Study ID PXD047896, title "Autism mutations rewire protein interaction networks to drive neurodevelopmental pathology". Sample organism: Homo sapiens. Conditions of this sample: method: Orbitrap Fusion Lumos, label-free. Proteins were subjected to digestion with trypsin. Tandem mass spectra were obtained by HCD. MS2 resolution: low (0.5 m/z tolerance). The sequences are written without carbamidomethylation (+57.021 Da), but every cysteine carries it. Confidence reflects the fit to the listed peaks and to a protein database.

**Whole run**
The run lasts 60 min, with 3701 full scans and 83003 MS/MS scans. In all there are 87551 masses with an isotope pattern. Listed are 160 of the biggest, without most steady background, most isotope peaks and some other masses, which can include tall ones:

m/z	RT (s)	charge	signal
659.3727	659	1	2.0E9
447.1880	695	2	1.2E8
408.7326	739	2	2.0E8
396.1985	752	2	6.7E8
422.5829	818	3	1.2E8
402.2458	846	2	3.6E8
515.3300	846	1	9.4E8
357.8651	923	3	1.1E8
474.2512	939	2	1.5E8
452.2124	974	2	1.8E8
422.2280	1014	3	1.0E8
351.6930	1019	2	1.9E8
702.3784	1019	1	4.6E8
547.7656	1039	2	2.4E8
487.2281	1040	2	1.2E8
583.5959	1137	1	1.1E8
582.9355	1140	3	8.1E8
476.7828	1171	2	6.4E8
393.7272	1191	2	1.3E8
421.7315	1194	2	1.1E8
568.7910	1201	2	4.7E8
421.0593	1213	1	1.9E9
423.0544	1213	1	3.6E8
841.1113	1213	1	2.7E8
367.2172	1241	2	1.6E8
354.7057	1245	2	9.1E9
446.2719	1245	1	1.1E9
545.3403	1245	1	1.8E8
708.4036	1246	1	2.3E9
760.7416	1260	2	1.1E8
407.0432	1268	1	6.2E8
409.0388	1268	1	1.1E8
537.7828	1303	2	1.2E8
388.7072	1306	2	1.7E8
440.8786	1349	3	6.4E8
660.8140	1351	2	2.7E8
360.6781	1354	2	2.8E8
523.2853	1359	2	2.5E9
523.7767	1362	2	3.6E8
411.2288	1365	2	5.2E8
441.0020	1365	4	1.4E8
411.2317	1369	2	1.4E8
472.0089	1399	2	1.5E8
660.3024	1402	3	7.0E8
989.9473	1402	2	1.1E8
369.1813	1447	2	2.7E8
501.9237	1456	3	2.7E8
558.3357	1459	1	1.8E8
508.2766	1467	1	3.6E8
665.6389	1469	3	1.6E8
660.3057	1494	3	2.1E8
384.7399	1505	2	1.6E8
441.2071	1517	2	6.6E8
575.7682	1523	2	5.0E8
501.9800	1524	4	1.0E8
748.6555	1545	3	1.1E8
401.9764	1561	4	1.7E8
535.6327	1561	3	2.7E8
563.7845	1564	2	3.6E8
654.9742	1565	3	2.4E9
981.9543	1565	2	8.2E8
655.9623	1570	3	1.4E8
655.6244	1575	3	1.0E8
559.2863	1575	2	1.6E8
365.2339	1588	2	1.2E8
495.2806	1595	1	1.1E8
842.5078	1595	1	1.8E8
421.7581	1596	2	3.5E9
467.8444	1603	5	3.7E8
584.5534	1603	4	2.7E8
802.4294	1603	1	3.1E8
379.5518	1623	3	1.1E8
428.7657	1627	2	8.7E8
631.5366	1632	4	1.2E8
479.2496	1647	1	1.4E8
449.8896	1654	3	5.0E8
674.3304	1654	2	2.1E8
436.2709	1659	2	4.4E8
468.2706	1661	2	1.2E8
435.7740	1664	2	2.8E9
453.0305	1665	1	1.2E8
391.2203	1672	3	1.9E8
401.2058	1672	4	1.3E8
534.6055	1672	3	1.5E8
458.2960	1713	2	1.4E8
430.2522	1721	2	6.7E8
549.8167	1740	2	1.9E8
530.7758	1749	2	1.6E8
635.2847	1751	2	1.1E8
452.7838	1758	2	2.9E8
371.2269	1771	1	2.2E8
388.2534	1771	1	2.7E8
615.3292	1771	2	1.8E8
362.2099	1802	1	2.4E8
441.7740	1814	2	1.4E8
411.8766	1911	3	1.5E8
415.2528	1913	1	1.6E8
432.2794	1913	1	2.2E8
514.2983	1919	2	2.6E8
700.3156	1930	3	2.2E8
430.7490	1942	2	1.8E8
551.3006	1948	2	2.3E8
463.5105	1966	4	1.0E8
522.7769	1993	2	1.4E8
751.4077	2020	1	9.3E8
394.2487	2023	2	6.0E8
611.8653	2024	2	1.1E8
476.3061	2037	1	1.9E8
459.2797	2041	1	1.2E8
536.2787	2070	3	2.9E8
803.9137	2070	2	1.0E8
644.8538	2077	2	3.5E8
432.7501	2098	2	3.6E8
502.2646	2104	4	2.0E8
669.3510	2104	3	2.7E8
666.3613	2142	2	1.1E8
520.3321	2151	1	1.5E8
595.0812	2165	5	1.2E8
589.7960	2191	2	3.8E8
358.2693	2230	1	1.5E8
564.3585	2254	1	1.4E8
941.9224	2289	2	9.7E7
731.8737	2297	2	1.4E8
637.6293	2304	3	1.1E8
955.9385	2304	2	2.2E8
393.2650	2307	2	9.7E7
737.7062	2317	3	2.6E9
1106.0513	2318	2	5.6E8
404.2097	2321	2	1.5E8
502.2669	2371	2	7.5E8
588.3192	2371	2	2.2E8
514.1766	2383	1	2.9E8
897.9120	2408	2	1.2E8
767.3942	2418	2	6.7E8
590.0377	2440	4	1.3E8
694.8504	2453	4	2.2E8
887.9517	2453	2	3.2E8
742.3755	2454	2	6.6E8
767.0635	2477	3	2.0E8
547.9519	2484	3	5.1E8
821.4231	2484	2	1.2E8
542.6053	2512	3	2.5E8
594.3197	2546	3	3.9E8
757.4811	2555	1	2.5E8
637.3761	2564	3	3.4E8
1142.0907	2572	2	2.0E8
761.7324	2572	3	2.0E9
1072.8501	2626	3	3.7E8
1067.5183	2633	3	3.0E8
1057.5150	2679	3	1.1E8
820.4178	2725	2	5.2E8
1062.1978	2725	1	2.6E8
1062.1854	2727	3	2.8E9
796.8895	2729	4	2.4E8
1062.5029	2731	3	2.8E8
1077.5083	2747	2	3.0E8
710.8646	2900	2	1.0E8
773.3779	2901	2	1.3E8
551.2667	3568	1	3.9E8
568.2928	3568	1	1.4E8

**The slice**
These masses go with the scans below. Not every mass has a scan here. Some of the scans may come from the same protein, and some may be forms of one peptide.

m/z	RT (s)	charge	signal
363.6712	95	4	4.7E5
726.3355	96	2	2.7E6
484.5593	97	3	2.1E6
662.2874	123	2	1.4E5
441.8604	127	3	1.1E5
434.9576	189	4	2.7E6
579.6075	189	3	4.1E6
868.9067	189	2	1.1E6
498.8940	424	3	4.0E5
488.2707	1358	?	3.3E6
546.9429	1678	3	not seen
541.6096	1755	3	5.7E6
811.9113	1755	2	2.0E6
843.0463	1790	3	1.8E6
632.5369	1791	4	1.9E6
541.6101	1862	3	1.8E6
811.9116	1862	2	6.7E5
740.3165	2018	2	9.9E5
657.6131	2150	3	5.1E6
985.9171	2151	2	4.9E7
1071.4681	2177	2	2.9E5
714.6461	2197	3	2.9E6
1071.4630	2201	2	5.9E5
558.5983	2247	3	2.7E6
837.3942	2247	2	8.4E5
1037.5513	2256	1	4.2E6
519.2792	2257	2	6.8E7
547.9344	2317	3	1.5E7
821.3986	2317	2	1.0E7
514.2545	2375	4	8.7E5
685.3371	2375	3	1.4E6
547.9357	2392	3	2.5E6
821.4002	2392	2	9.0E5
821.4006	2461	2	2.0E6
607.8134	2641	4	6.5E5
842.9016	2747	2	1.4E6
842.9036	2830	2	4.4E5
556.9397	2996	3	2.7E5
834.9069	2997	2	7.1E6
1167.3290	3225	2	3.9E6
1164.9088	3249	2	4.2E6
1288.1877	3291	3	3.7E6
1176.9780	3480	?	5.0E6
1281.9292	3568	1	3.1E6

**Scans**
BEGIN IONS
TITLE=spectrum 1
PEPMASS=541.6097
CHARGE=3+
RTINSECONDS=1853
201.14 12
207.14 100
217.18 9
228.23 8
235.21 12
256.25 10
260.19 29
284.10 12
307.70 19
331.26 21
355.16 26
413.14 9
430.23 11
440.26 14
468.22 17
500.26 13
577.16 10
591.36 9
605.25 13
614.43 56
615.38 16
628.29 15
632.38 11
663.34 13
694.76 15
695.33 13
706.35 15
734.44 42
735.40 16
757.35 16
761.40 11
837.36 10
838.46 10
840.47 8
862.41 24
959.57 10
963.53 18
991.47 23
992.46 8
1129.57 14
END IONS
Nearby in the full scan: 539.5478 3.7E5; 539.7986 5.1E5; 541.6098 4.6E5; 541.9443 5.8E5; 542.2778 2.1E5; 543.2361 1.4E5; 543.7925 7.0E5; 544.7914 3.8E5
Annotated peaks:
y2 +IK	260.19
y3 +A	331.26
y4 +V	430.23
y5 +W[Oxidation]	632.38
y6 +E	761.40
y11(2+)	694.76
b2 +AY	235.21
b5 +DRV	605.25
b6 +E	734.44
b7 +Q	862.41
b8 +E	991.47
y5-18	614.43
b2-18	217.18
a2	207.14
b6 M+1	735.40
b8 M+1	992.46
Candidate: AYDRVEQEW[Oxidation]VAIK [probable, 90%]

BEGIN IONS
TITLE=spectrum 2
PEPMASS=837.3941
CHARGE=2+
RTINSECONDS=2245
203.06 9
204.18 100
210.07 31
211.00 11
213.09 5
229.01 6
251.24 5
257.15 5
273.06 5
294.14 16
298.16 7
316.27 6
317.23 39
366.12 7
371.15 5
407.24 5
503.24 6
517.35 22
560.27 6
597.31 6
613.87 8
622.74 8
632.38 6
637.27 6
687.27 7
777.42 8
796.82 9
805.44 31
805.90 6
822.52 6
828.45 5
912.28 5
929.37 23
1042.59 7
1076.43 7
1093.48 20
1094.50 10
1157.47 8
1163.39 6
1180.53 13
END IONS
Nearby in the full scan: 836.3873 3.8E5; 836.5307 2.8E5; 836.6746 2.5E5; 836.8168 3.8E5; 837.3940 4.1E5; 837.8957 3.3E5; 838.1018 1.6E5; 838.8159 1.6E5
Annotated peaks:
y2 +GK	204.18
y3 +I	317.23
y5 +SL	517.35
y6 +D	632.38
y10(2+)	597.31
b2 +W[Dioxidation]M[Oxidation]	366.12
b4 +DR	637.27
b6 +YE	929.37
b7 +I	1042.59
b8 +D	1157.47
b9(2+) +S	622.74
b6-17	912.28
b9-18(2+)	613.87
precursor-18(2+)	828.45
Candidate: W[Dioxidation]M[Oxidation]DRYEIDSLIGK [probable, 90%]

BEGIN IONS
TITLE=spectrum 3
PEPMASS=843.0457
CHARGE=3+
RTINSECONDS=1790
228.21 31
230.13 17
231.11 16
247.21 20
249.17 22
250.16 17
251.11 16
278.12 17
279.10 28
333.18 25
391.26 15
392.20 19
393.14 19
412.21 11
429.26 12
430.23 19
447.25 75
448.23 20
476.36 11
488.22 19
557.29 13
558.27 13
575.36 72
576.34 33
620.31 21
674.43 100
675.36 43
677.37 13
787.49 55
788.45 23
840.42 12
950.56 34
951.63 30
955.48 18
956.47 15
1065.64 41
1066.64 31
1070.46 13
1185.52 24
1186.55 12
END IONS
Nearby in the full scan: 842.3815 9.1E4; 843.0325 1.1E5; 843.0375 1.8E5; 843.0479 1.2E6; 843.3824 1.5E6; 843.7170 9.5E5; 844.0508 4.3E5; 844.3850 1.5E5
Annotated peaks:
y3 +GEK	333.18
y4 +N	447.25
y5 +K	575.36
y6 +V	674.43
y7 +I	787.49
y8 +Y	950.56
y9 +D	1065.64
b2 +KV	228.21
b3 +Y	391.26
b5 +ND	620.31
b6 +G	677.37
b7 +Y	840.42
b8 +D	955.48
b9 +D	1070.46
b10 +D	1185.52
y4-18	429.26
y4-17	430.23
b4-17	488.22
y5-18 or y14-18(3+)	557.29
y4 M+1	448.23
y5 M+1	576.34
y6 M+1	675.36
y7 M+1	788.45
y9 M+1	1066.64
b10 M+1	1186.55
Candidate: KVYNDGYDDDNYDYIVKNGEK [confident, 99%]

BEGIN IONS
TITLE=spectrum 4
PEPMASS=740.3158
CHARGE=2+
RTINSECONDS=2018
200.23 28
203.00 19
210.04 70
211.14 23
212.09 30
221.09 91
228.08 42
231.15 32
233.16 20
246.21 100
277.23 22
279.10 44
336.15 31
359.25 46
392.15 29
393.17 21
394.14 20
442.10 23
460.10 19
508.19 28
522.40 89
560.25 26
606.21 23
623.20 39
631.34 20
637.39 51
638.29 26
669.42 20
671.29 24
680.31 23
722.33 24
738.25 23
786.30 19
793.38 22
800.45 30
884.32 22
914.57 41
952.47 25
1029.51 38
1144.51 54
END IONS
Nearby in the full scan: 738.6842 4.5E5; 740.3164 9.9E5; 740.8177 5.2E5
Annotated peaks:
y2 +VK	246.21
y3 +I	359.25
y4 +Y	522.40
y5 +D	637.39
y6 +Y	800.45
y7 +N	914.57
y8 +D	1029.51
y9 +D	1144.51
b2 +GY	221.09
b3 +D	336.15
b6 +DDN	680.31
b2-18	203.00
y5 M+1	638.29
Candidate: GYDDDNYDYIVK [confident, 99%]

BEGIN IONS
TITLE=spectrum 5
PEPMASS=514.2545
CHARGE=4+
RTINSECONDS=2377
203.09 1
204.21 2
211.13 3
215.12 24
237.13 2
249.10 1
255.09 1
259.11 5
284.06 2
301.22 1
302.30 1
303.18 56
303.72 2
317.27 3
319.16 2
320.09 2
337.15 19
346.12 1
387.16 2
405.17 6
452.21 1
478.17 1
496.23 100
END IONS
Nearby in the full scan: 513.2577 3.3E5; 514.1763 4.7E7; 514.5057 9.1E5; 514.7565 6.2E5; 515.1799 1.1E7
Annotated peaks:
y2 +GK	204.21
y3 +I	317.27
b4(2+)	215.12
b3-17	284.06
Candidate: NGEKWMDRYEIDSLIGK [probable, 90%]

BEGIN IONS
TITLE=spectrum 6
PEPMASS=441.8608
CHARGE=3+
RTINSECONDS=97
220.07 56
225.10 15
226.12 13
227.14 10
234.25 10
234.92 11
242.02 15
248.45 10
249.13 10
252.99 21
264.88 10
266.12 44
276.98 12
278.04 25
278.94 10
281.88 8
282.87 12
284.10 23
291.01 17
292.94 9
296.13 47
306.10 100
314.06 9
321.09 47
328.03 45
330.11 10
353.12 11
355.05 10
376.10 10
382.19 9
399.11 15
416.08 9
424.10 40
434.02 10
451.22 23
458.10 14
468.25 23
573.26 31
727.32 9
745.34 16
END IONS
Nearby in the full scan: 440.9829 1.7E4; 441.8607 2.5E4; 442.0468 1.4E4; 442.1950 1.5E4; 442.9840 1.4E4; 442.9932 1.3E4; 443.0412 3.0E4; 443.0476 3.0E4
Annotated peaks:
y2 +HK	284.10
y4 +SS	458.10
y5 +D	573.26
y7 +GD	745.34
b2 +HQ	266.12
b4 +QG	451.22
b9-18(2+)	468.25
b2-17 or y7(3+)	249.13
b7(2+) or b3-18	376.10
Candidate: HQQGQGDDSSHK [confident, 99%]

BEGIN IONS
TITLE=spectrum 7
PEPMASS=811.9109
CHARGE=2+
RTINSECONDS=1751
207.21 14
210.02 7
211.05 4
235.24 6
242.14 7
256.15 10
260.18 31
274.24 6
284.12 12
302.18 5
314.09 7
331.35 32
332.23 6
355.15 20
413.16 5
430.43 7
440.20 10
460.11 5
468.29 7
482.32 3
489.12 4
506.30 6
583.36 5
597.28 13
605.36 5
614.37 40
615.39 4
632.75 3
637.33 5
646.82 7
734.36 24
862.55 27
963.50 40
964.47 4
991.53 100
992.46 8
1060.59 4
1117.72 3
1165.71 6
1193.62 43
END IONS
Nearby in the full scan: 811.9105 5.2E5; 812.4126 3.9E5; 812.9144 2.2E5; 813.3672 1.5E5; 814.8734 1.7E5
Same neutral mass as scan 1, in a different charge state, but 2 min earlier. The peaks in common include scan 1's b2, b5, b6, b7, b8, y2, y3 and y4.
Annotated peaks:
y2 +IK	260.18
y3 +A	331.35
y4 +V	430.43
y9	1117.72
b2 +AY	235.24
b4 +DR	506.30
b5 +V	605.36
b6 +E	734.36
b7 +Q	862.55
b8 +E	991.53
b9 +W[Oxidation]	1193.62
b9(2+)	597.28
y5-18	614.37
a2	207.21
a8	963.50
a9	1165.71
b8 M+1	992.46
Candidate: AYDRVEQEW[Oxidation]VAIK [probable, 90%]

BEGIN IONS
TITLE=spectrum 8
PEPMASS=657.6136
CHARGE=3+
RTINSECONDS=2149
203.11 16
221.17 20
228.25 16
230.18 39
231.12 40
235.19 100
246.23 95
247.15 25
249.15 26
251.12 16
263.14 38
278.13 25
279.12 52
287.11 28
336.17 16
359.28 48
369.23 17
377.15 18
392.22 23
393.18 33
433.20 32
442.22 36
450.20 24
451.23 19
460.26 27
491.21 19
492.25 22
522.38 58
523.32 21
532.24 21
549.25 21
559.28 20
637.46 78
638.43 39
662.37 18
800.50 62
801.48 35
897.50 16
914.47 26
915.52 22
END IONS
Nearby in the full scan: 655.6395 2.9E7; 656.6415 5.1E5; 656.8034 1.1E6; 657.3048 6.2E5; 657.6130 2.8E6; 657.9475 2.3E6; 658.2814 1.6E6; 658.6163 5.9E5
Against scan 4, the neutral mass is about 491.20 Da heavier. The peaks in common include scan 4's y2, y3, y4, y5, y6 and y7.
Annotated peaks:
y2 +VK	246.23
y3 +I	359.28
y4 +Y	522.38
y5 +D	637.46
y6 +Y	800.50
y7 +N	914.47
b2 +VY	263.14
b3 +N	377.15
b4 +D	492.25
b5 +G	549.25
y2-18	228.25
y7-17	897.50
b5-17	532.24
a2	235.19
y4 M+1	523.32
y5 M+1	638.43
y6 M+1	801.48
Candidate: VYNDGYDDDNYDYIVK [confident, 99%]

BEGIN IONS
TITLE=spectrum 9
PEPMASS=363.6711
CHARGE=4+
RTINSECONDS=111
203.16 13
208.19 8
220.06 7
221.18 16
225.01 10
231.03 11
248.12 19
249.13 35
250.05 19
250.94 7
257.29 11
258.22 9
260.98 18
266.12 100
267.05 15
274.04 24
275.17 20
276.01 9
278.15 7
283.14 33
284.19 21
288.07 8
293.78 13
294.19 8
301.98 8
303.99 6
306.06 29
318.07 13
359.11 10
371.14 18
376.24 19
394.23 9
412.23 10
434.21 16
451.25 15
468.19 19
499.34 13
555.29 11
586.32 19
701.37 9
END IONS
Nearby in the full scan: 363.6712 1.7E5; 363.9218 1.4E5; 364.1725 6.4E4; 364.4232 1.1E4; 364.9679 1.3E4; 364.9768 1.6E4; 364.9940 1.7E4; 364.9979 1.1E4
Compared with scan 6, the neutral mass is about 128.09 Da heavier. Shared peaks include scan 6's b2 and b4. Shifted by that mass: scan 6's y2 to 412.23 (y3 here), y4 to 586.32 (y5 here), y5 to 701.37 (y6 here).
Annotated peaks:
y2 +KK	275.17
y3 +H	412.23
y4 +S	499.34
y5 +S	586.32
y5(2+)	293.78
y6 +D	701.37
b2 +HQ	266.12
b4 +QG	451.25
b2-18	248.12
b2-17	249.13
b9-18(2+)	468.19
b7(2+) or b3-18	376.24
b3 or y3-18	394.23
Candidate: HQQGQGDDSSHKK [confident, 99%]

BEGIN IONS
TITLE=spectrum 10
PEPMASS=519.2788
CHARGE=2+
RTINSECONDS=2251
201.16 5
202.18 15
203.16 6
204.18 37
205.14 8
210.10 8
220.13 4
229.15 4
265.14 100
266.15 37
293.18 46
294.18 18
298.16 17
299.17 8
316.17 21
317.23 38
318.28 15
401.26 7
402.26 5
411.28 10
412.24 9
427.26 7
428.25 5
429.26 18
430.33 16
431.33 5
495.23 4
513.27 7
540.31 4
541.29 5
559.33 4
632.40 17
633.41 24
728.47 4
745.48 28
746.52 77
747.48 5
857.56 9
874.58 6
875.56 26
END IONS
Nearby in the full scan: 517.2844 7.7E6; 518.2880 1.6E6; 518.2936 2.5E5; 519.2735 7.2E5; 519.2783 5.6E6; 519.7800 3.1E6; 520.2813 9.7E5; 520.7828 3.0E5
Relative to scan 2, the neutral mass is about 636.23 Da lighter. Recurring here: that scan's y2, y3 and y6. Shifted by that mass: scan 2's b6 to 293.18 (b2 here).
Annotated peaks:
y2 +GK	204.18
y3 +I	317.23
y4 +L	430.33
y6 +DS	632.40
y7 +I	745.48
y8 +E	874.58
b2 +YE	293.18
y7-17	728.47
y8-17	857.56
a2	265.14
y4 M+1	431.33
Candidate: YEIDSLIGK [probable, 90%]

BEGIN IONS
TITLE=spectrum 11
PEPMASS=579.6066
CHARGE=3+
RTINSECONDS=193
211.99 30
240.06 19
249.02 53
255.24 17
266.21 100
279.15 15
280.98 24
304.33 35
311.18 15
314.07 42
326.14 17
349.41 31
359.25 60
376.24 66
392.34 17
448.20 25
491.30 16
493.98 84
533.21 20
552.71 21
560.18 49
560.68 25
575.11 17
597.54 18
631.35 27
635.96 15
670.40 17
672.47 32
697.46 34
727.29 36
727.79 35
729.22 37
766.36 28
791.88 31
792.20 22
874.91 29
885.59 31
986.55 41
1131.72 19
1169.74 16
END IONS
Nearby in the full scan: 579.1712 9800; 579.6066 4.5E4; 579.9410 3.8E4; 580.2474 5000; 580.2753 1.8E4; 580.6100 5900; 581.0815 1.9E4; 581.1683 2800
Relative to scan 9, the neutral mass is about 285.14 Da heavier. The peaks in common include that scan's b2. Shifted by that mass: scan 9's y2 to 560.18 (y4 here), y3 to 697.46 (y5 here), y6 to 986.55 (y8 here).
Annotated peaks:
y2 +ER	304.33
y4 +KK	560.18
y4(2+)	280.98
y5 +H	697.46
y5(2+)	349.41
y8 +DSS	986.55
y8(2+)	493.98
y12(2+)	672.47
y13(3+) +Q	491.30
b2 +HQ	266.21
b7(2+)	376.24
y6-18	766.36
Candidate: HQQGQGDDSSHKKER [confident, 99%]

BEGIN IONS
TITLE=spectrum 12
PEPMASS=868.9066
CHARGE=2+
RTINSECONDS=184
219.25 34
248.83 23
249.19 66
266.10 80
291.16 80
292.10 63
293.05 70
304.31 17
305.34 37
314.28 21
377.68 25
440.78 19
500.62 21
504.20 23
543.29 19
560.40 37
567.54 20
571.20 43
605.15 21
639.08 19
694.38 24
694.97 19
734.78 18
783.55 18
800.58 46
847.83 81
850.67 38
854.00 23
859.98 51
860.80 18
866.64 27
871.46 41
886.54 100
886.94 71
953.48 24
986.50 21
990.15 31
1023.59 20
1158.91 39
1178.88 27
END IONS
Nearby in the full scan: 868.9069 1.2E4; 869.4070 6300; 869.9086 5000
Same neutral mass as scan 11, at another charge and at about the same time. The peaks in common include that scan's b2, y2, y4 and y8.
Annotated peaks:
y2 +ER	304.31
y4 +KK	560.40
y7 +SSH	871.46
y8 +D	986.50
y10 +GD	1158.91
y14(2+)	800.58
b2 +HQ	266.10
b8	866.64
b9 +S	953.48
y4-17	543.29
b2-17	249.19
b10-17	1023.59
precursor-18(2+)	859.98
Candidate: HQQGQGDDSSHKKER [confident, 99%]

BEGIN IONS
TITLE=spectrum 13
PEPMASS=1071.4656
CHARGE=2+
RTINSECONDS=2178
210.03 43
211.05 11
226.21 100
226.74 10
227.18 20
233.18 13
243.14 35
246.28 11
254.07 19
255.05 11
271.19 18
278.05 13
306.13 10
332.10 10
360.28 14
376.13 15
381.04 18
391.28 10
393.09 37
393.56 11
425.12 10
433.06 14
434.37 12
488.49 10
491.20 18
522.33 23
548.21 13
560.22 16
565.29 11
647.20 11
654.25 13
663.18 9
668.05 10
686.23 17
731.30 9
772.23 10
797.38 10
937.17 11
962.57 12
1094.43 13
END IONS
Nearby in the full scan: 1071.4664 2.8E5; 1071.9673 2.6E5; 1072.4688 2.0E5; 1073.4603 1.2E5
Annotated peaks:
y2 +VK	246.28
y4 +YI	522.33
b2 +[Carbamyl]-KV	271.19
b3 +Y	434.37
b4 +N	548.21
b5 +D	663.18
b2-17	254.07
a2	243.14
Candidate: [Carbamyl]-KVYNDGYDDDNYDYIVK [unlikely, 35%]

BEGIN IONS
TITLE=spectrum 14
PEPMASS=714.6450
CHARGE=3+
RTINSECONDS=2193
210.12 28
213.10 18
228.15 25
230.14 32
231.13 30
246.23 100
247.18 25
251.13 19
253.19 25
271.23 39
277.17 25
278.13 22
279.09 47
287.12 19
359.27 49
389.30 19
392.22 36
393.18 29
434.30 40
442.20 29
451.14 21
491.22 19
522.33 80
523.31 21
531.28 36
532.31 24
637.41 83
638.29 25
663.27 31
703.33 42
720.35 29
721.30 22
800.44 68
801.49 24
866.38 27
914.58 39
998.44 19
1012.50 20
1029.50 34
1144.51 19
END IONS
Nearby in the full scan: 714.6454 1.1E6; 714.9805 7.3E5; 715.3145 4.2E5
Against scan 8, this peptide measures about 171.09 Da heavier. Recurring here: that scan's y2, y3, y4, y5, y6 and y7. Shifted by that mass: scan 8's b2 to 434.30 (b3 here), b4 to 663.27 (b5 here), b5 to 720.35 (b6 here).
Annotated peaks:
y2 +VK	246.23
y3 +I	359.27
y4 +Y	522.33
y5 +D	637.41
y6 +Y	800.44
y7 +N	914.58
y8 +D	1029.50
y9 +D	1144.51
b2 +[Carbamyl]-KV	271.23
b3 +Y	434.30
b5 +ND	663.27
b6 +G	720.35
b7(2+) +Y	442.20
y2-18	228.15
y8-17	1012.50
b2-18	253.19
b4-17	531.28
b7-17	866.38
b8 or b16(2+)	998.44
y4 M+1	523.31
y5 M+1	638.29
y6 M+1	801.49
Candidate: [Carbamyl]-KVYNDGYDDDNYDYIVK [probable, 85%]

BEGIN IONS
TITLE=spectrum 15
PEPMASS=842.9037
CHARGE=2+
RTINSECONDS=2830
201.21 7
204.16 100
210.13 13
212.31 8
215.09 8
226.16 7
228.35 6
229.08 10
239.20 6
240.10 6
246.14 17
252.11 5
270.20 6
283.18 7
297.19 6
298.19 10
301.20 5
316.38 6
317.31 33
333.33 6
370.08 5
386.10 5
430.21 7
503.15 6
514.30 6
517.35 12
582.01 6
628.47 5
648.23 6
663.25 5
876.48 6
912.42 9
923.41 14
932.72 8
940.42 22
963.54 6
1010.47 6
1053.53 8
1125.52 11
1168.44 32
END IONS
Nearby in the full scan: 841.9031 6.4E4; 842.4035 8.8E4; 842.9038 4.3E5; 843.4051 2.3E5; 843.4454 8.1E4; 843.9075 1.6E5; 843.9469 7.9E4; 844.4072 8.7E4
Compared with scan 2, this peptide measures about 11.02 Da heavier. Recurring here: scan 2's y2, y3 and y5. Moved by the same mass: scan 2's b4 to 648.23, b6 to 940.42, b7 to 1053.53, b8 to 1168.44.
Annotated peaks:
y2 +GK	204.16
y3 +I	317.31
y4 +L	430.21
y5 +S	517.35
b1 +[Carbamyl]-W[Oxidation]	246.14
b4 +MDR	648.23
b6 +YE	940.42
b7 +I	1053.53
b8 +D	1168.44
b6-17	923.41
a6	912.42
Candidate: [Carbamyl]-W[Oxidation]MDRYEIDSLIGK [likely, 80%] or [Carbamyl]-WM[Oxidation]DRYEIDSLIGK [unlikely, 10%]
Localization is not certain.

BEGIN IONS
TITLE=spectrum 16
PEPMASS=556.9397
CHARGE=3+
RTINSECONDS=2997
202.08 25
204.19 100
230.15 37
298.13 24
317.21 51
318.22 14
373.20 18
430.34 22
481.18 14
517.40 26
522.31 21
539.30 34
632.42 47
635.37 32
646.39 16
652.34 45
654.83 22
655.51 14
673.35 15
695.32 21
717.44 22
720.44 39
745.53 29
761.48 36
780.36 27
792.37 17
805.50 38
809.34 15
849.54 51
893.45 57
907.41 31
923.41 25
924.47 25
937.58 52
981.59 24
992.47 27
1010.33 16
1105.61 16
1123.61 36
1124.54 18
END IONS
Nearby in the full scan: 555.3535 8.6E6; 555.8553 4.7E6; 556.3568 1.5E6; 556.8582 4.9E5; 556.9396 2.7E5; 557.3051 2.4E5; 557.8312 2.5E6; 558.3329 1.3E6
Relative to scan 10, this peptide measures about 631.25 Da heavier. The peaks in common include scan 10's y2, y4, y6 and y7. Shifted by that mass: that scan's b2 to 924.47 (b6 here).
Annotated peaks:
y2 +GK	204.19
y4 +LI	430.34
y5 +S	517.40
y6 +D	632.42
y7 +I	745.53
y7(2+)	373.20
y11(2+)	654.83
y12(2+) +M	720.44
b1 +[Carbamyl]-W	230.15
b6	924.47
a1	202.08
Candidate: [Carbamyl]-WMDRYEIDSLIGK [probable, 85%]

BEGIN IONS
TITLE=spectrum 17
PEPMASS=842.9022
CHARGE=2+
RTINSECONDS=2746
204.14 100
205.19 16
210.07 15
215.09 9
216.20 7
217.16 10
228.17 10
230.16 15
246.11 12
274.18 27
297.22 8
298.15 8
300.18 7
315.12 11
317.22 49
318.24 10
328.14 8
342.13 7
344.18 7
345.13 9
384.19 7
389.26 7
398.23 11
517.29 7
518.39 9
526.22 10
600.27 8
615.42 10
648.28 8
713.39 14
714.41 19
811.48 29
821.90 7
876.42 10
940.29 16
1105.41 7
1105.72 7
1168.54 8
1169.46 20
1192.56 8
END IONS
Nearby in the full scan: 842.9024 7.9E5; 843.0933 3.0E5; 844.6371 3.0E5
Annotated peaks:
y2 +GK	204.14
y3 +I	317.22
y5 +SL	517.29
b1 +[Carbamyl]-W	230.16
b4 +M[Oxidation]DR	648.28
b5 +Y	811.48
b6 +E	940.29
b8 +ID	1168.54
y3-17	300.18
y6-17	615.42
Candidate: [Carbamyl]-WM[Oxidation]DRYEIDSLIGK [possible, 45%] or [Carbamyl]-W[Oxidation]MDRYEIDSLIGK [possible, 45%]
Localization is not certain.

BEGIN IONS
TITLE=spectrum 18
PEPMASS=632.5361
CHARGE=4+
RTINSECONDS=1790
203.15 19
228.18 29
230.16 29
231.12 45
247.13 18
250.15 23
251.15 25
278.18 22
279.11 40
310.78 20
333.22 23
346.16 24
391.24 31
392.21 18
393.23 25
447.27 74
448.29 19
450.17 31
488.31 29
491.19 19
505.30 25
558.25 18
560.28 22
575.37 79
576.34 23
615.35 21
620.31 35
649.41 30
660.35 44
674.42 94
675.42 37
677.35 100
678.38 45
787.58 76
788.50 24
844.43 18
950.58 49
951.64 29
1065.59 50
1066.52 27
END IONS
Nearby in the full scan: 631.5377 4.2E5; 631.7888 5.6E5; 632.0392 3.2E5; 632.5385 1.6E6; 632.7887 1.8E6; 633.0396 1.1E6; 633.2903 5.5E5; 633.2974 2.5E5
Same neutral mass as scan 3, in a different charge state and at about the same time. The peaks in common include scan 3's b6, y3, y4, y5, y6, y7, y8 and y9.
Annotated peaks:
y3 +GEK	333.22
y4 +N	447.27
y5 +K	575.37
y6 +V	674.42
y7 +I	787.58
y8 +Y	950.58
y9 +D	1065.59
y14(2+)	844.43
b2 +KV	228.18
b3 +Y	391.24
b4 +N	505.30
b5 +D	620.31
b5(2+)	310.78
b6 +G	677.35
y5-17	558.25
b4-17	488.31
b6-17	660.35
y4 M+1	448.29
y5 M+1	576.34
y6 M+1	675.42
b6 M+1	678.38
y7 M+1	788.50
y8 M+1	951.64
y9 M+1	1066.52
Candidate: KVYNDGYDDDNYDYIVKNGEK [confident, 99%]

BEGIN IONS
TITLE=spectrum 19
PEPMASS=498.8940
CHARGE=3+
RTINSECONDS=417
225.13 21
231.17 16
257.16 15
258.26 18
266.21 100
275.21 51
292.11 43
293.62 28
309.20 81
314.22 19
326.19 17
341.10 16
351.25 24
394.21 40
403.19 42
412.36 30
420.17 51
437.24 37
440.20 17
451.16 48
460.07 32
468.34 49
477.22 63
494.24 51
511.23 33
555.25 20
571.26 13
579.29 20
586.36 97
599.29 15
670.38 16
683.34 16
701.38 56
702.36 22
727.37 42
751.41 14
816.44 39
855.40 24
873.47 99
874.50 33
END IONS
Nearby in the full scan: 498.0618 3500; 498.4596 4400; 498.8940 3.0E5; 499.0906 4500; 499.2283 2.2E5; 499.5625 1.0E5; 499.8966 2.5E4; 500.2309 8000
Compared with scan 9, this peptide measures about 43.00 Da heavier. Shared peaks include scan 9's y2, y3, y5, y5(2+) and y6. Shifted by that mass: scan 9's b2 to 309.20, b4 to 494.24.
Annotated peaks:
y2 +KK	275.21
y3 +H	412.36
y5 +SS	586.36
y5(2+)	293.62
y6 +D	701.38
y6(2+)	351.25
y7 +D	816.44
y8 +G	873.47
b2 +[Carbamyl]-HQ	309.20
b4 +QG	494.24
y2-18	257.16
y2-17	258.26
y8-18	855.40
b3-17	420.17
b4-17	477.22
y8(3+) or b2-17	292.11
b3 or y8(2+)	437.24
y6 M+1	702.36
y8 M+1	874.50
Candidate: [Carbamyl]-HQQGQGDDSSHKK [likely, 80%]

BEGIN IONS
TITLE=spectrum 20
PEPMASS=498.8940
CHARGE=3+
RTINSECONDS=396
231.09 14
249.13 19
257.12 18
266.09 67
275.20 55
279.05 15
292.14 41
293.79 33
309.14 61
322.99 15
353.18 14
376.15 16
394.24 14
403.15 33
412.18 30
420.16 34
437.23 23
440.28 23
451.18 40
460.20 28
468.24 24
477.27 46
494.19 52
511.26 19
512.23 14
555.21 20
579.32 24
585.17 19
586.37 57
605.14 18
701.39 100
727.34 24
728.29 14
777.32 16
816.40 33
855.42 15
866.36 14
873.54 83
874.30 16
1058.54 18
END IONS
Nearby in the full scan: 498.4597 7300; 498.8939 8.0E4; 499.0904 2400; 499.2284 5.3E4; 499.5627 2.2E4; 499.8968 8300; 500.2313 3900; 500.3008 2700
Against scan 9, this peptide measures about 43.00 Da heavier. The peaks in common include that scan's y2, y3, y5, y5(2+) and y6. Shifted by that mass: scan 9's b2 to 309.14, b4 to 494.19.
Annotated peaks:
y2 +KK	275.20
y3 +H	412.18
y5 +SS	586.37
y5(2+)	293.79
y6 +D	701.39
y7 +D	816.40
y8 +G	873.54
y10 +GQ	1058.54
b2 +[Carbamyl]-HQ	309.14
b4 +QG	494.19
y2-18	257.12
y3-18	394.24
y8-18	855.42
b3-17	420.16
b7-17	777.32
y8(3+) or b2-17	292.14
b3 or y8(2+)	437.23
Candidate: [Carbamyl]-HQQGQGDDSSHKK [likely, 75%]

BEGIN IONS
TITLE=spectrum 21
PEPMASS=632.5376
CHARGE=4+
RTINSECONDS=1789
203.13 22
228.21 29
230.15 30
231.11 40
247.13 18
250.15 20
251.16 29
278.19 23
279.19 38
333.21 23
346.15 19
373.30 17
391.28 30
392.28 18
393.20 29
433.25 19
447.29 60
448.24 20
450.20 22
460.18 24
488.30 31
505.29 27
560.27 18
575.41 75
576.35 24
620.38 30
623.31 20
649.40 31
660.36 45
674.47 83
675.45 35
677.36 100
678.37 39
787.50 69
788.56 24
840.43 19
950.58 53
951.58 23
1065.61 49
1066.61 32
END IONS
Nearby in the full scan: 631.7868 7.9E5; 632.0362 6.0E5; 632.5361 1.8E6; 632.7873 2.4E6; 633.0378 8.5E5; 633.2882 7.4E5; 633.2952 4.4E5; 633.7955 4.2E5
Same precursor as scan 18 and at about the same time. Shared peaks include scan 18's b6, y3, y4, y5, y6, y7, y8 and y9.
Annotated peaks:
y3 +GEK	333.21
y4 +N	447.29
y5 +K	575.41
y6 +V	674.47
y7 +I	787.50
y8 +Y	950.58
y9 +D	1065.61
b2 +KV	228.21
b3 +Y	391.28
b4 +N	505.29
b5 +D	620.38
b6 +G	677.36
b7 +Y	840.43
b3-18	373.30
b4-17	488.30
b6-17	660.36
a6	649.40
y4 M+1	448.24
y5 M+1	576.35
y6 M+1	675.45
b6 M+1	678.37
y7 M+1	788.56
y8 M+1	951.58
y9 M+1	1066.61
Candidate: KVYNDGYDDDNYDYIVKNGEK [confident, 99%]

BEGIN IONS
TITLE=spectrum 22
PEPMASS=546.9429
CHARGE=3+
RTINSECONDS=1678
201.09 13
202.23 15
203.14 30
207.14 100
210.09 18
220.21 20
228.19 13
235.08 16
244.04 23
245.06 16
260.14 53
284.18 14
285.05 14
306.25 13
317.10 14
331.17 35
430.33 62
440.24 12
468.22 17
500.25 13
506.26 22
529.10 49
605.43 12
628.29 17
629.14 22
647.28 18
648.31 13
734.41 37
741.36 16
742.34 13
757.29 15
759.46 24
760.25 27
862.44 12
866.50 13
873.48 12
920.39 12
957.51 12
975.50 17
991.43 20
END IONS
Against scan 1, the neutral mass is about 16.00 Da heavier. Shared peaks include that scan's b2, b6, b7, b8, y2, y3 and y4. Shifted by that mass: scan 1's y5 to 648.31.
Annotated peaks:
y2 +IK	260.14
y3 +A	331.17
y4 +V	430.33
y5 +W[Dioxidation]	648.31
b2 +AY	235.08
b4 +DR	506.26
b6 +VE	734.41
b7 +Q	862.44
b8 +E	991.43
a2	207.14
b9(2+) or b5	605.43
Candidate: AYDRVEQEW[Dioxidation]VAIK [probable, 90%]

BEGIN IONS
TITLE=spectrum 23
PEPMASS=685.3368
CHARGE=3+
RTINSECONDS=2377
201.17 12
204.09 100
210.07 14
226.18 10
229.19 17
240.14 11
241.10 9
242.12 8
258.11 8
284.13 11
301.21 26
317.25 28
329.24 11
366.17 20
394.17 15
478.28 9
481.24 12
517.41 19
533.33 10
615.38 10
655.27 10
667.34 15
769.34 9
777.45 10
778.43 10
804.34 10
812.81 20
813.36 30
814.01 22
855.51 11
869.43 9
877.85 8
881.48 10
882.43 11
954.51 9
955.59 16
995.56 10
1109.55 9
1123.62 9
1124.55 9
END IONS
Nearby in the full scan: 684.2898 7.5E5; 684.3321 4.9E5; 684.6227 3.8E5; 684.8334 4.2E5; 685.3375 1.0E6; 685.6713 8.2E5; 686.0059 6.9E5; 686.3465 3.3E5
Relative to scan 2, this peptide measures about 380.21 Da heavier. Shared peaks include that scan's y2, y3 and y5. Shifted by that mass, divided by the ion's charge: that scan's b9(2+) to 812.81 (b13(2+) here).
Annotated peaks:
y2 +GK	204.09
y3 +I	317.25
y5 +SL	517.41
y14(2+)	877.85
b3 +NGE	301.21
b12(2+)	769.34
b13(2+) +S	812.81
b14(2+) +L	869.43
b16(2+) +IG	954.51
b3-17	284.13
b5 or y6-17	615.38
b10(2+) or y11(2+)	655.27
Candidate: NGEKWMDRYEIDSLIGK [confident, 99%]

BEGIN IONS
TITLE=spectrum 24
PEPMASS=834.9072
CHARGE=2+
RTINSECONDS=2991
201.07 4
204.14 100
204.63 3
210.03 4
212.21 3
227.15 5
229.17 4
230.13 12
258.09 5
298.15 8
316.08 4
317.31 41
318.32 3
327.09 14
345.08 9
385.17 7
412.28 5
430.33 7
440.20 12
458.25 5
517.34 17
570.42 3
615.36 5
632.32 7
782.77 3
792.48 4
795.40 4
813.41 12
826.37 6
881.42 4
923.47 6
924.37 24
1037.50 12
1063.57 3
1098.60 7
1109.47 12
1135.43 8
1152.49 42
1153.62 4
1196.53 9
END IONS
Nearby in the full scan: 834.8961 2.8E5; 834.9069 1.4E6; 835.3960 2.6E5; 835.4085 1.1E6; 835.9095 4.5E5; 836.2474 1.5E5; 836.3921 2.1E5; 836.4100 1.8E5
Same neutral mass as scan 16, in a different charge state and at about the same time. The peaks in common include scan 16's b1, b6, y2, y4 and y5.
Annotated peaks:
y2 +GK	204.14
y3 +I	317.31
y4 +L	430.33
y5 +S	517.34
b1 +[Carbamyl]-W	230.13
b5	795.40
b6 +E	924.37
b8 +ID	1152.49
y4-18	412.28
b3-18	458.25
b8-17	1135.43
b7 or y9	1037.50
b8 M+1	1153.62
Candidate: [Carbamyl]-WMDRYEIDSLIGK [probable, 90%]

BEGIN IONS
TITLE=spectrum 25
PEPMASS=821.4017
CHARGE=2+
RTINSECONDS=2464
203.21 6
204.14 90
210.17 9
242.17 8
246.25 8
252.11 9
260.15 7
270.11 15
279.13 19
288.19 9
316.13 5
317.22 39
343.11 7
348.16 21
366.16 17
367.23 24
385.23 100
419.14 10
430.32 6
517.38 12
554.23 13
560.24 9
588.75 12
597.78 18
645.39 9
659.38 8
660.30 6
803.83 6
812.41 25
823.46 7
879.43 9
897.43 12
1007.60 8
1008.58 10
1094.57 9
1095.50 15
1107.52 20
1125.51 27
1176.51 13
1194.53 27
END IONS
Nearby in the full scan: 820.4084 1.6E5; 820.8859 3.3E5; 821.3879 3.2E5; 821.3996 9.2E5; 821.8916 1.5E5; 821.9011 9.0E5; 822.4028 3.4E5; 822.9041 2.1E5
Annotated peaks:
y2 +GK	204.14
y3 +I	317.22
y4 +L	430.32
y5 +S	517.38
b6	897.43
b8 +ID	1125.51
b2-18	316.13
b6-18	879.43
b8-18	1107.52
b9-18	1194.53
precursor-18(2+)	812.41
Candidate: W[Oxidation]MDRYEIDSLIGK [possible, 45%] or WM[Oxidation]DRYEIDSLIGK [unlikely, 25%]
Localization is not certain.

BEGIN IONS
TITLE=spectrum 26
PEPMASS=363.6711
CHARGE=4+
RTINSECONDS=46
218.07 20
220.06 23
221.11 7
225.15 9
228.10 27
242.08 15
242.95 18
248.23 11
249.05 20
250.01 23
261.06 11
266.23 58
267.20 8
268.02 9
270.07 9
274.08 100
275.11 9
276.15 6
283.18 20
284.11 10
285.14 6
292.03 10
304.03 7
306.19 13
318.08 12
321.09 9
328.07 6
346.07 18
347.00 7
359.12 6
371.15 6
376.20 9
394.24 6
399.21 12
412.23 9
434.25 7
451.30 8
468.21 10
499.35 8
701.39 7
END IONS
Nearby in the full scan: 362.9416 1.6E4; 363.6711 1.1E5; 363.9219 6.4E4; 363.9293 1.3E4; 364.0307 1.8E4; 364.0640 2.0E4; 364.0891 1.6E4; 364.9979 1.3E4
Same precursor as scan 9. Shared peaks include scan 9's b2, b4, y3, y4 and y6.
Annotated peaks:
y3 +HKK	412.23
y4 +S	499.35
y6 +DS	701.39
y8(3+) +GD	292.03
b2 +HQ	266.23
b4 +QG	451.30
b2-17	249.05
b9-18(2+)	468.21
b7(2+) or b3-18	376.20
Candidate: HQQGQGDDSSHKK [confident, 99%]

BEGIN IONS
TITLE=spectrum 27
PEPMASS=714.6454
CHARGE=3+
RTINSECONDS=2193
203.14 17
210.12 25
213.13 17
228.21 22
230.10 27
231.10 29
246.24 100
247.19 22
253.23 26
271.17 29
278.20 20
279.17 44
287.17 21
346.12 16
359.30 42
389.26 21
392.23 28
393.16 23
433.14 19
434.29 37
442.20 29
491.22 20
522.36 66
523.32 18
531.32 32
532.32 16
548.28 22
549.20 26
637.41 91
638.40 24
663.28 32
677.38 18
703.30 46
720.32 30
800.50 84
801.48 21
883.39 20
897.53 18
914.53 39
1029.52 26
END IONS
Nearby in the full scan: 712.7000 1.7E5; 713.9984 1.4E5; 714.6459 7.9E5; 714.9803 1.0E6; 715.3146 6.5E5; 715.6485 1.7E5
The same precursor as scan 14 and at about the same time. The peaks in common include scan 14's b7(2+), y2, y3, y4, y5, y6, y7 and y8.
Annotated peaks:
y2 +VK	246.24
y3 +I	359.30
y4 +Y	522.36
y5 +D	637.41
y6 +Y	800.50
y7 +N	914.53
y8 +D	1029.52
b2 +[Carbamyl]-KV	271.17
b3 +Y	434.29
b4 +N	548.28
b5 +D	663.28
b6 +G	720.32
b7 +Y	883.39
b7(2+)	442.20
y2-18	228.21
y7-17	897.53
b2-18	253.23
b4-17	531.32
y4 M+1	523.32
y5 M+1	638.40
y6 M+1	801.48
Candidate: [Carbamyl]-KVYNDGYDDDNYDYIVK [probable, 90%]

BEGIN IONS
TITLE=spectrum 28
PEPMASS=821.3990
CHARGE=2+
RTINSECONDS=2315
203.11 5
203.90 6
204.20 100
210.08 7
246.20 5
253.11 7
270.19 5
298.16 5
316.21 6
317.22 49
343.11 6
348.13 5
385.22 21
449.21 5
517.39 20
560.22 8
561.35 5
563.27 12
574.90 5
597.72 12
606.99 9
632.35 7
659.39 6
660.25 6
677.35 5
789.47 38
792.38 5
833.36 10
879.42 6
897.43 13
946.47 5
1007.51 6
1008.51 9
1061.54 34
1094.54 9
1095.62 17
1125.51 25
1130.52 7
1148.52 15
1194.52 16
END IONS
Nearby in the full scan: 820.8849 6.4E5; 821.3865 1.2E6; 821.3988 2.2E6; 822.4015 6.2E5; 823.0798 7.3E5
Relative to scan 2, this peptide measures about 31.99 Da lighter. Shared peaks include that scan's y2, y3, y5 and y6. Shifted by that mass, divided by the ion's charge: scan 2's b6 to 897.43, b8 to 1125.51, b9(2+) to 606.99.
Annotated peaks:
y2 +GK	204.20
y3 +I	317.22
y5 +SL	517.39
y6 +D	632.35
b3 +WM[Oxidation]D	449.21
b6 +RYE	897.43
b8 +ID	1125.51
b8(2+)	563.27
b9(2+) +S	606.99
b2-18	316.21
b6-18	879.42
b9-18	1194.52
y10(2+) or b9-18(2+)	597.72
Candidate: WM[Oxidation]DRYEIDSLIGK [probable, 95%]

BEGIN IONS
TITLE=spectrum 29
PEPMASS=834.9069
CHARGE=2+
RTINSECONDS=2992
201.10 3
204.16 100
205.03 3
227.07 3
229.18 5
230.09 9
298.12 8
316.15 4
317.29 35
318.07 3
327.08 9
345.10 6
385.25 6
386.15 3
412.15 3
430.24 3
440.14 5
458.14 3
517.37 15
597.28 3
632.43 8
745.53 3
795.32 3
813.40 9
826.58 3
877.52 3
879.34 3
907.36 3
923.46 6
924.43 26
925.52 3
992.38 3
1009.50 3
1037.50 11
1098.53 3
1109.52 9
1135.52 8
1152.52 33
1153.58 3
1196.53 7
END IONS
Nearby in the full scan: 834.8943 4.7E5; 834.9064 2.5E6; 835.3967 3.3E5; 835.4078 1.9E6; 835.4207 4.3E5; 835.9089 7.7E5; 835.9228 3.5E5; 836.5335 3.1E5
The same precursor as scan 24 and at about the same time. The peaks in common include that scan's b1, b5, b6, b8, y2, y3, y4 and y5.
Annotated peaks:
y2 +GK	204.16
y3 +I	317.29
y4 +L	430.24
y5 +S	517.37
y6 +D	632.43
y7 +I	745.53
y10(2+) +RYE	597.28
b1 +[Carbamyl]-W	230.09
b5	795.32
b6 +E	924.43
b8 +ID	1152.52
b3-18	458.14
b6-17	907.36
b8-17	1135.52
a7	1009.50
b7 or y9	1037.50
b6 M+1	925.52
b8 M+1	1153.58
Candidate: [Carbamyl]-WMDRYEIDSLIGK [probable, 85%]

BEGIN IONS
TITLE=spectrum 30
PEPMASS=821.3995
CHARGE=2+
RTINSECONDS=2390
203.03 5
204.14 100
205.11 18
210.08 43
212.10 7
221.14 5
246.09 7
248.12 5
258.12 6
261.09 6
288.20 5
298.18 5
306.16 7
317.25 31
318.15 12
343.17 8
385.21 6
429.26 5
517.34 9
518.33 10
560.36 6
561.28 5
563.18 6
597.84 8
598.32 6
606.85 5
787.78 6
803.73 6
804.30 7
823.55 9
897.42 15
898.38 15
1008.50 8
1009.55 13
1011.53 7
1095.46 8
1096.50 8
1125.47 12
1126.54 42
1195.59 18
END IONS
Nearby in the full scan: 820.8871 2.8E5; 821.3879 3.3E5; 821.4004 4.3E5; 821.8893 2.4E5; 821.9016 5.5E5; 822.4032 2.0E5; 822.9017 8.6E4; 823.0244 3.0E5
Same precursor as scan 28. The peaks in common include scan 28's b6, b8, b9(2+), y2, y3 and y5.
Annotated peaks:
y2 +GK	204.14
y3 +I	317.25
y5 +SL	517.34
b6	897.42
b8 +ID	1125.47
b9(2+) +S	606.85
b9-17	1195.59
a2	306.16
Candidate: WM[Oxidation]DRYEIDSLIGK [probable, 85%]

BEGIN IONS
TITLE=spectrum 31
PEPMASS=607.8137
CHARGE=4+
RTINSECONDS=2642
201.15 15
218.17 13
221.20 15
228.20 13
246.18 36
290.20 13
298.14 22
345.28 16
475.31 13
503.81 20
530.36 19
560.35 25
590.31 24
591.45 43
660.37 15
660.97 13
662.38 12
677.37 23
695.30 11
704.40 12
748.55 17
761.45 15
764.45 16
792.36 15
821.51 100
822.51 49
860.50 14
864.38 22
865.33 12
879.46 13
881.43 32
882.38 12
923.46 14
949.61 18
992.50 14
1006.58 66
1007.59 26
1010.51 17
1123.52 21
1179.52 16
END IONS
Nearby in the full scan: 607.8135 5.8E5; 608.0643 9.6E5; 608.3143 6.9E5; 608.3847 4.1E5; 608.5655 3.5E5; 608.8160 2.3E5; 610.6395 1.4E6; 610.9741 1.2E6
Annotated peaks:
y2 +VK	246.18
y3 +V	345.28
y5 +GQ	530.36
y6 +F	677.37
y7 +S	764.45
y8 +G	821.51
y9 +K	949.61
y9(2+)	475.31
y10 +G	1006.58
y10(2+)	503.81
y11(2+) +I	560.35
y19(3+)	704.40
b6	881.43
b20(3+)	761.45
y2-18	228.20
b6-17	864.38
b9-17	1179.52
a2	290.20
y13(2+) or y6-17	660.37
y8 M+1	822.51
b6-17 M+1	865.33
b6 M+1	882.38
y10 M+1	1007.59
Candidate: WMDRYEIDSLIGKGSFGQVVK [confident, 99%]

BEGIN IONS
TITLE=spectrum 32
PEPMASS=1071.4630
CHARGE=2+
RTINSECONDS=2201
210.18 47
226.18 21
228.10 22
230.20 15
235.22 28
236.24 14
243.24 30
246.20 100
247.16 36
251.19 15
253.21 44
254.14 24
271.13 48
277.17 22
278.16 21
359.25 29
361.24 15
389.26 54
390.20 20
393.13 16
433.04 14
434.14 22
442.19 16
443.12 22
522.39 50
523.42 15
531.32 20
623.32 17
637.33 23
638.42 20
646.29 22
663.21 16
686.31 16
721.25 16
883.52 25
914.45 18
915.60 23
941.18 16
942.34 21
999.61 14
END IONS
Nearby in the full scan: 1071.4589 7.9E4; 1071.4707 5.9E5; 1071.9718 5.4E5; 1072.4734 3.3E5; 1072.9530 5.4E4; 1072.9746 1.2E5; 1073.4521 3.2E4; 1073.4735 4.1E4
Same neutral mass as scan 14, in a different charge state and at about the same time. Recurring here: scan 14's b2, b3, b5, y2, y3, y4, y5 and y7.
Annotated peaks:
y2 +VK	246.20
y3 +I	359.25
y4 +Y	522.39
y5 +D	637.33
y7 +NY	914.45
b2 +[Carbamyl]-KV	271.13
b3 +Y	434.14
b5 +ND	663.21
y2-18	228.10
b2-18	253.21
b4-17	531.32
b5-17	646.29
a2	243.24
b7 or b14-18(2+)	883.52
y4 M+1	523.42
Candidate: [Carbamyl]-KVYNDGYDDDNYDYIVK [probable, 90%]

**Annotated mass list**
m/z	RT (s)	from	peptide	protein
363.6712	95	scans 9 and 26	HQQGQGDDSSHKK	DYRK1A
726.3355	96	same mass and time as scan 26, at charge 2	HQQGQGDDSSHKK	DYRK1A
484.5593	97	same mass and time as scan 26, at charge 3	HQQGQGDDSSHKK	DYRK1A
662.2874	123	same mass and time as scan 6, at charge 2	HQQGQGDDSSHK	DYRK1A
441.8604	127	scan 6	HQQGQGDDSSHK	DYRK1A
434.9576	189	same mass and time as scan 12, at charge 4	HQQGQGDDSSHKKER	DYRK1A
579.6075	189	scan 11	HQQGQGDDSSHKKER	DYRK1A
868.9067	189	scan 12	HQQGQGDDSSHKKER	DYRK1A
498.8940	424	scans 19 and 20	[Carbamyl]-HQQGQGDDSSHKK (uncertain)	DYRK1A, if the peptide is right
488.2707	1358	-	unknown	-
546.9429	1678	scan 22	AYDRVEQEW[Dioxidation]VAIK	DYRK1A
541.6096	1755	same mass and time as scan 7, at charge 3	AYDRVEQEW[Oxidation]VAIK	DYRK1A
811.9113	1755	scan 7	AYDRVEQEW[Oxidation]VAIK	DYRK1A
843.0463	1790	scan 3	KVYNDGYDDDNYDYIVKNGEK	DYRK1A
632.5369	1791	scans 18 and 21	KVYNDGYDDDNYDYIVKNGEK	DYRK1A
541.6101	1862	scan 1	AYDRVEQEW[Oxidation]VAIK	DYRK1A
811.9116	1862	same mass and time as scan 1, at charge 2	AYDRVEQEW[Oxidation]VAIK	DYRK1A
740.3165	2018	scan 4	GYDDDNYDYIVK	DYRK1A
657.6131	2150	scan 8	VYNDGYDDDNYDYIVK	DYRK1A
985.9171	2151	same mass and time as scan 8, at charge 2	VYNDGYDDDNYDYIVK	DYRK1A
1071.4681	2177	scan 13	[Carbamyl]-KVYNDGYDDDNYDYIVK (only a guess)	DYRK1A, if the peptide is right
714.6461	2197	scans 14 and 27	[Carbamyl]-KVYNDGYDDDNYDYIVK	DYRK1A
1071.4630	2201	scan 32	[Carbamyl]-KVYNDGYDDDNYDYIVK	DYRK1A
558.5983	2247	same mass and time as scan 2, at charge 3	W[Dioxidation]M[Oxidation]DRYEIDSLIGK	DYRK1A
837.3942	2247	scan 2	W[Dioxidation]M[Oxidation]DRYEIDSLIGK	DYRK1A
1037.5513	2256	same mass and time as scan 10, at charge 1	YEIDSLIGK	DYRK1A (or a close relative)
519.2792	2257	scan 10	YEIDSLIGK	DYRK1A (or a close relative)
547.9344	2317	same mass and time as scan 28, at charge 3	WM[Oxidation]DRYEIDSLIGK	DYRK1A
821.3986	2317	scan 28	WM[Oxidation]DRYEIDSLIGK	DYRK1A
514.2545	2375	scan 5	NGEKWMDRYEIDSLIGK	DYRK1A
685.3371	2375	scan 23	NGEKWMDRYEIDSLIGK	DYRK1A
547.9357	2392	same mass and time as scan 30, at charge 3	WM[Oxidation]DRYEIDSLIGK	DYRK1A
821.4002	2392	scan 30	WM[Oxidation]DRYEIDSLIGK	DYRK1A
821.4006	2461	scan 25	W[Oxidation]MDRYEIDSLIGK (only a guess)	DYRK1A, if the peptide is right
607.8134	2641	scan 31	WMDRYEIDSLIGKGSFGQVVK	DYRK1A
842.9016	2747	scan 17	[Carbamyl]-WM[Oxidation]DRYEIDSLIGK (site uncertain)	DYRK1A
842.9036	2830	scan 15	[Carbamyl]-W[Oxidation]MDRYEIDSLIGK (site uncertain)	DYRK1A
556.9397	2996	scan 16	[Carbamyl]-WMDRYEIDSLIGK	DYRK1A
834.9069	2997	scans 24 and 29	[Carbamyl]-WMDRYEIDSLIGK	DYRK1A
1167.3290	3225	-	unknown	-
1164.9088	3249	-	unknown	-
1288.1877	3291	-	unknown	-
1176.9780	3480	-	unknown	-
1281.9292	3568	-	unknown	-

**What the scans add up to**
- Scans 1, 2, 3, 4, 5, 6, 7, 8, 9, 10, 11, 12, 14, 15, 16, 17, 18, 21, 22, 23, 24, 26, 27, 28, 29, 30, 31 and 32: 12 peptides of Dual specificity tyrosine-phosphorylation-regulated kinase 1A (DYRK1A, Q13627). These scans cover residues 119-188 of its 763 residues. 1 of the peptides could also come from a close relative. Scans 13, 19, 20 and 25 may belong here too.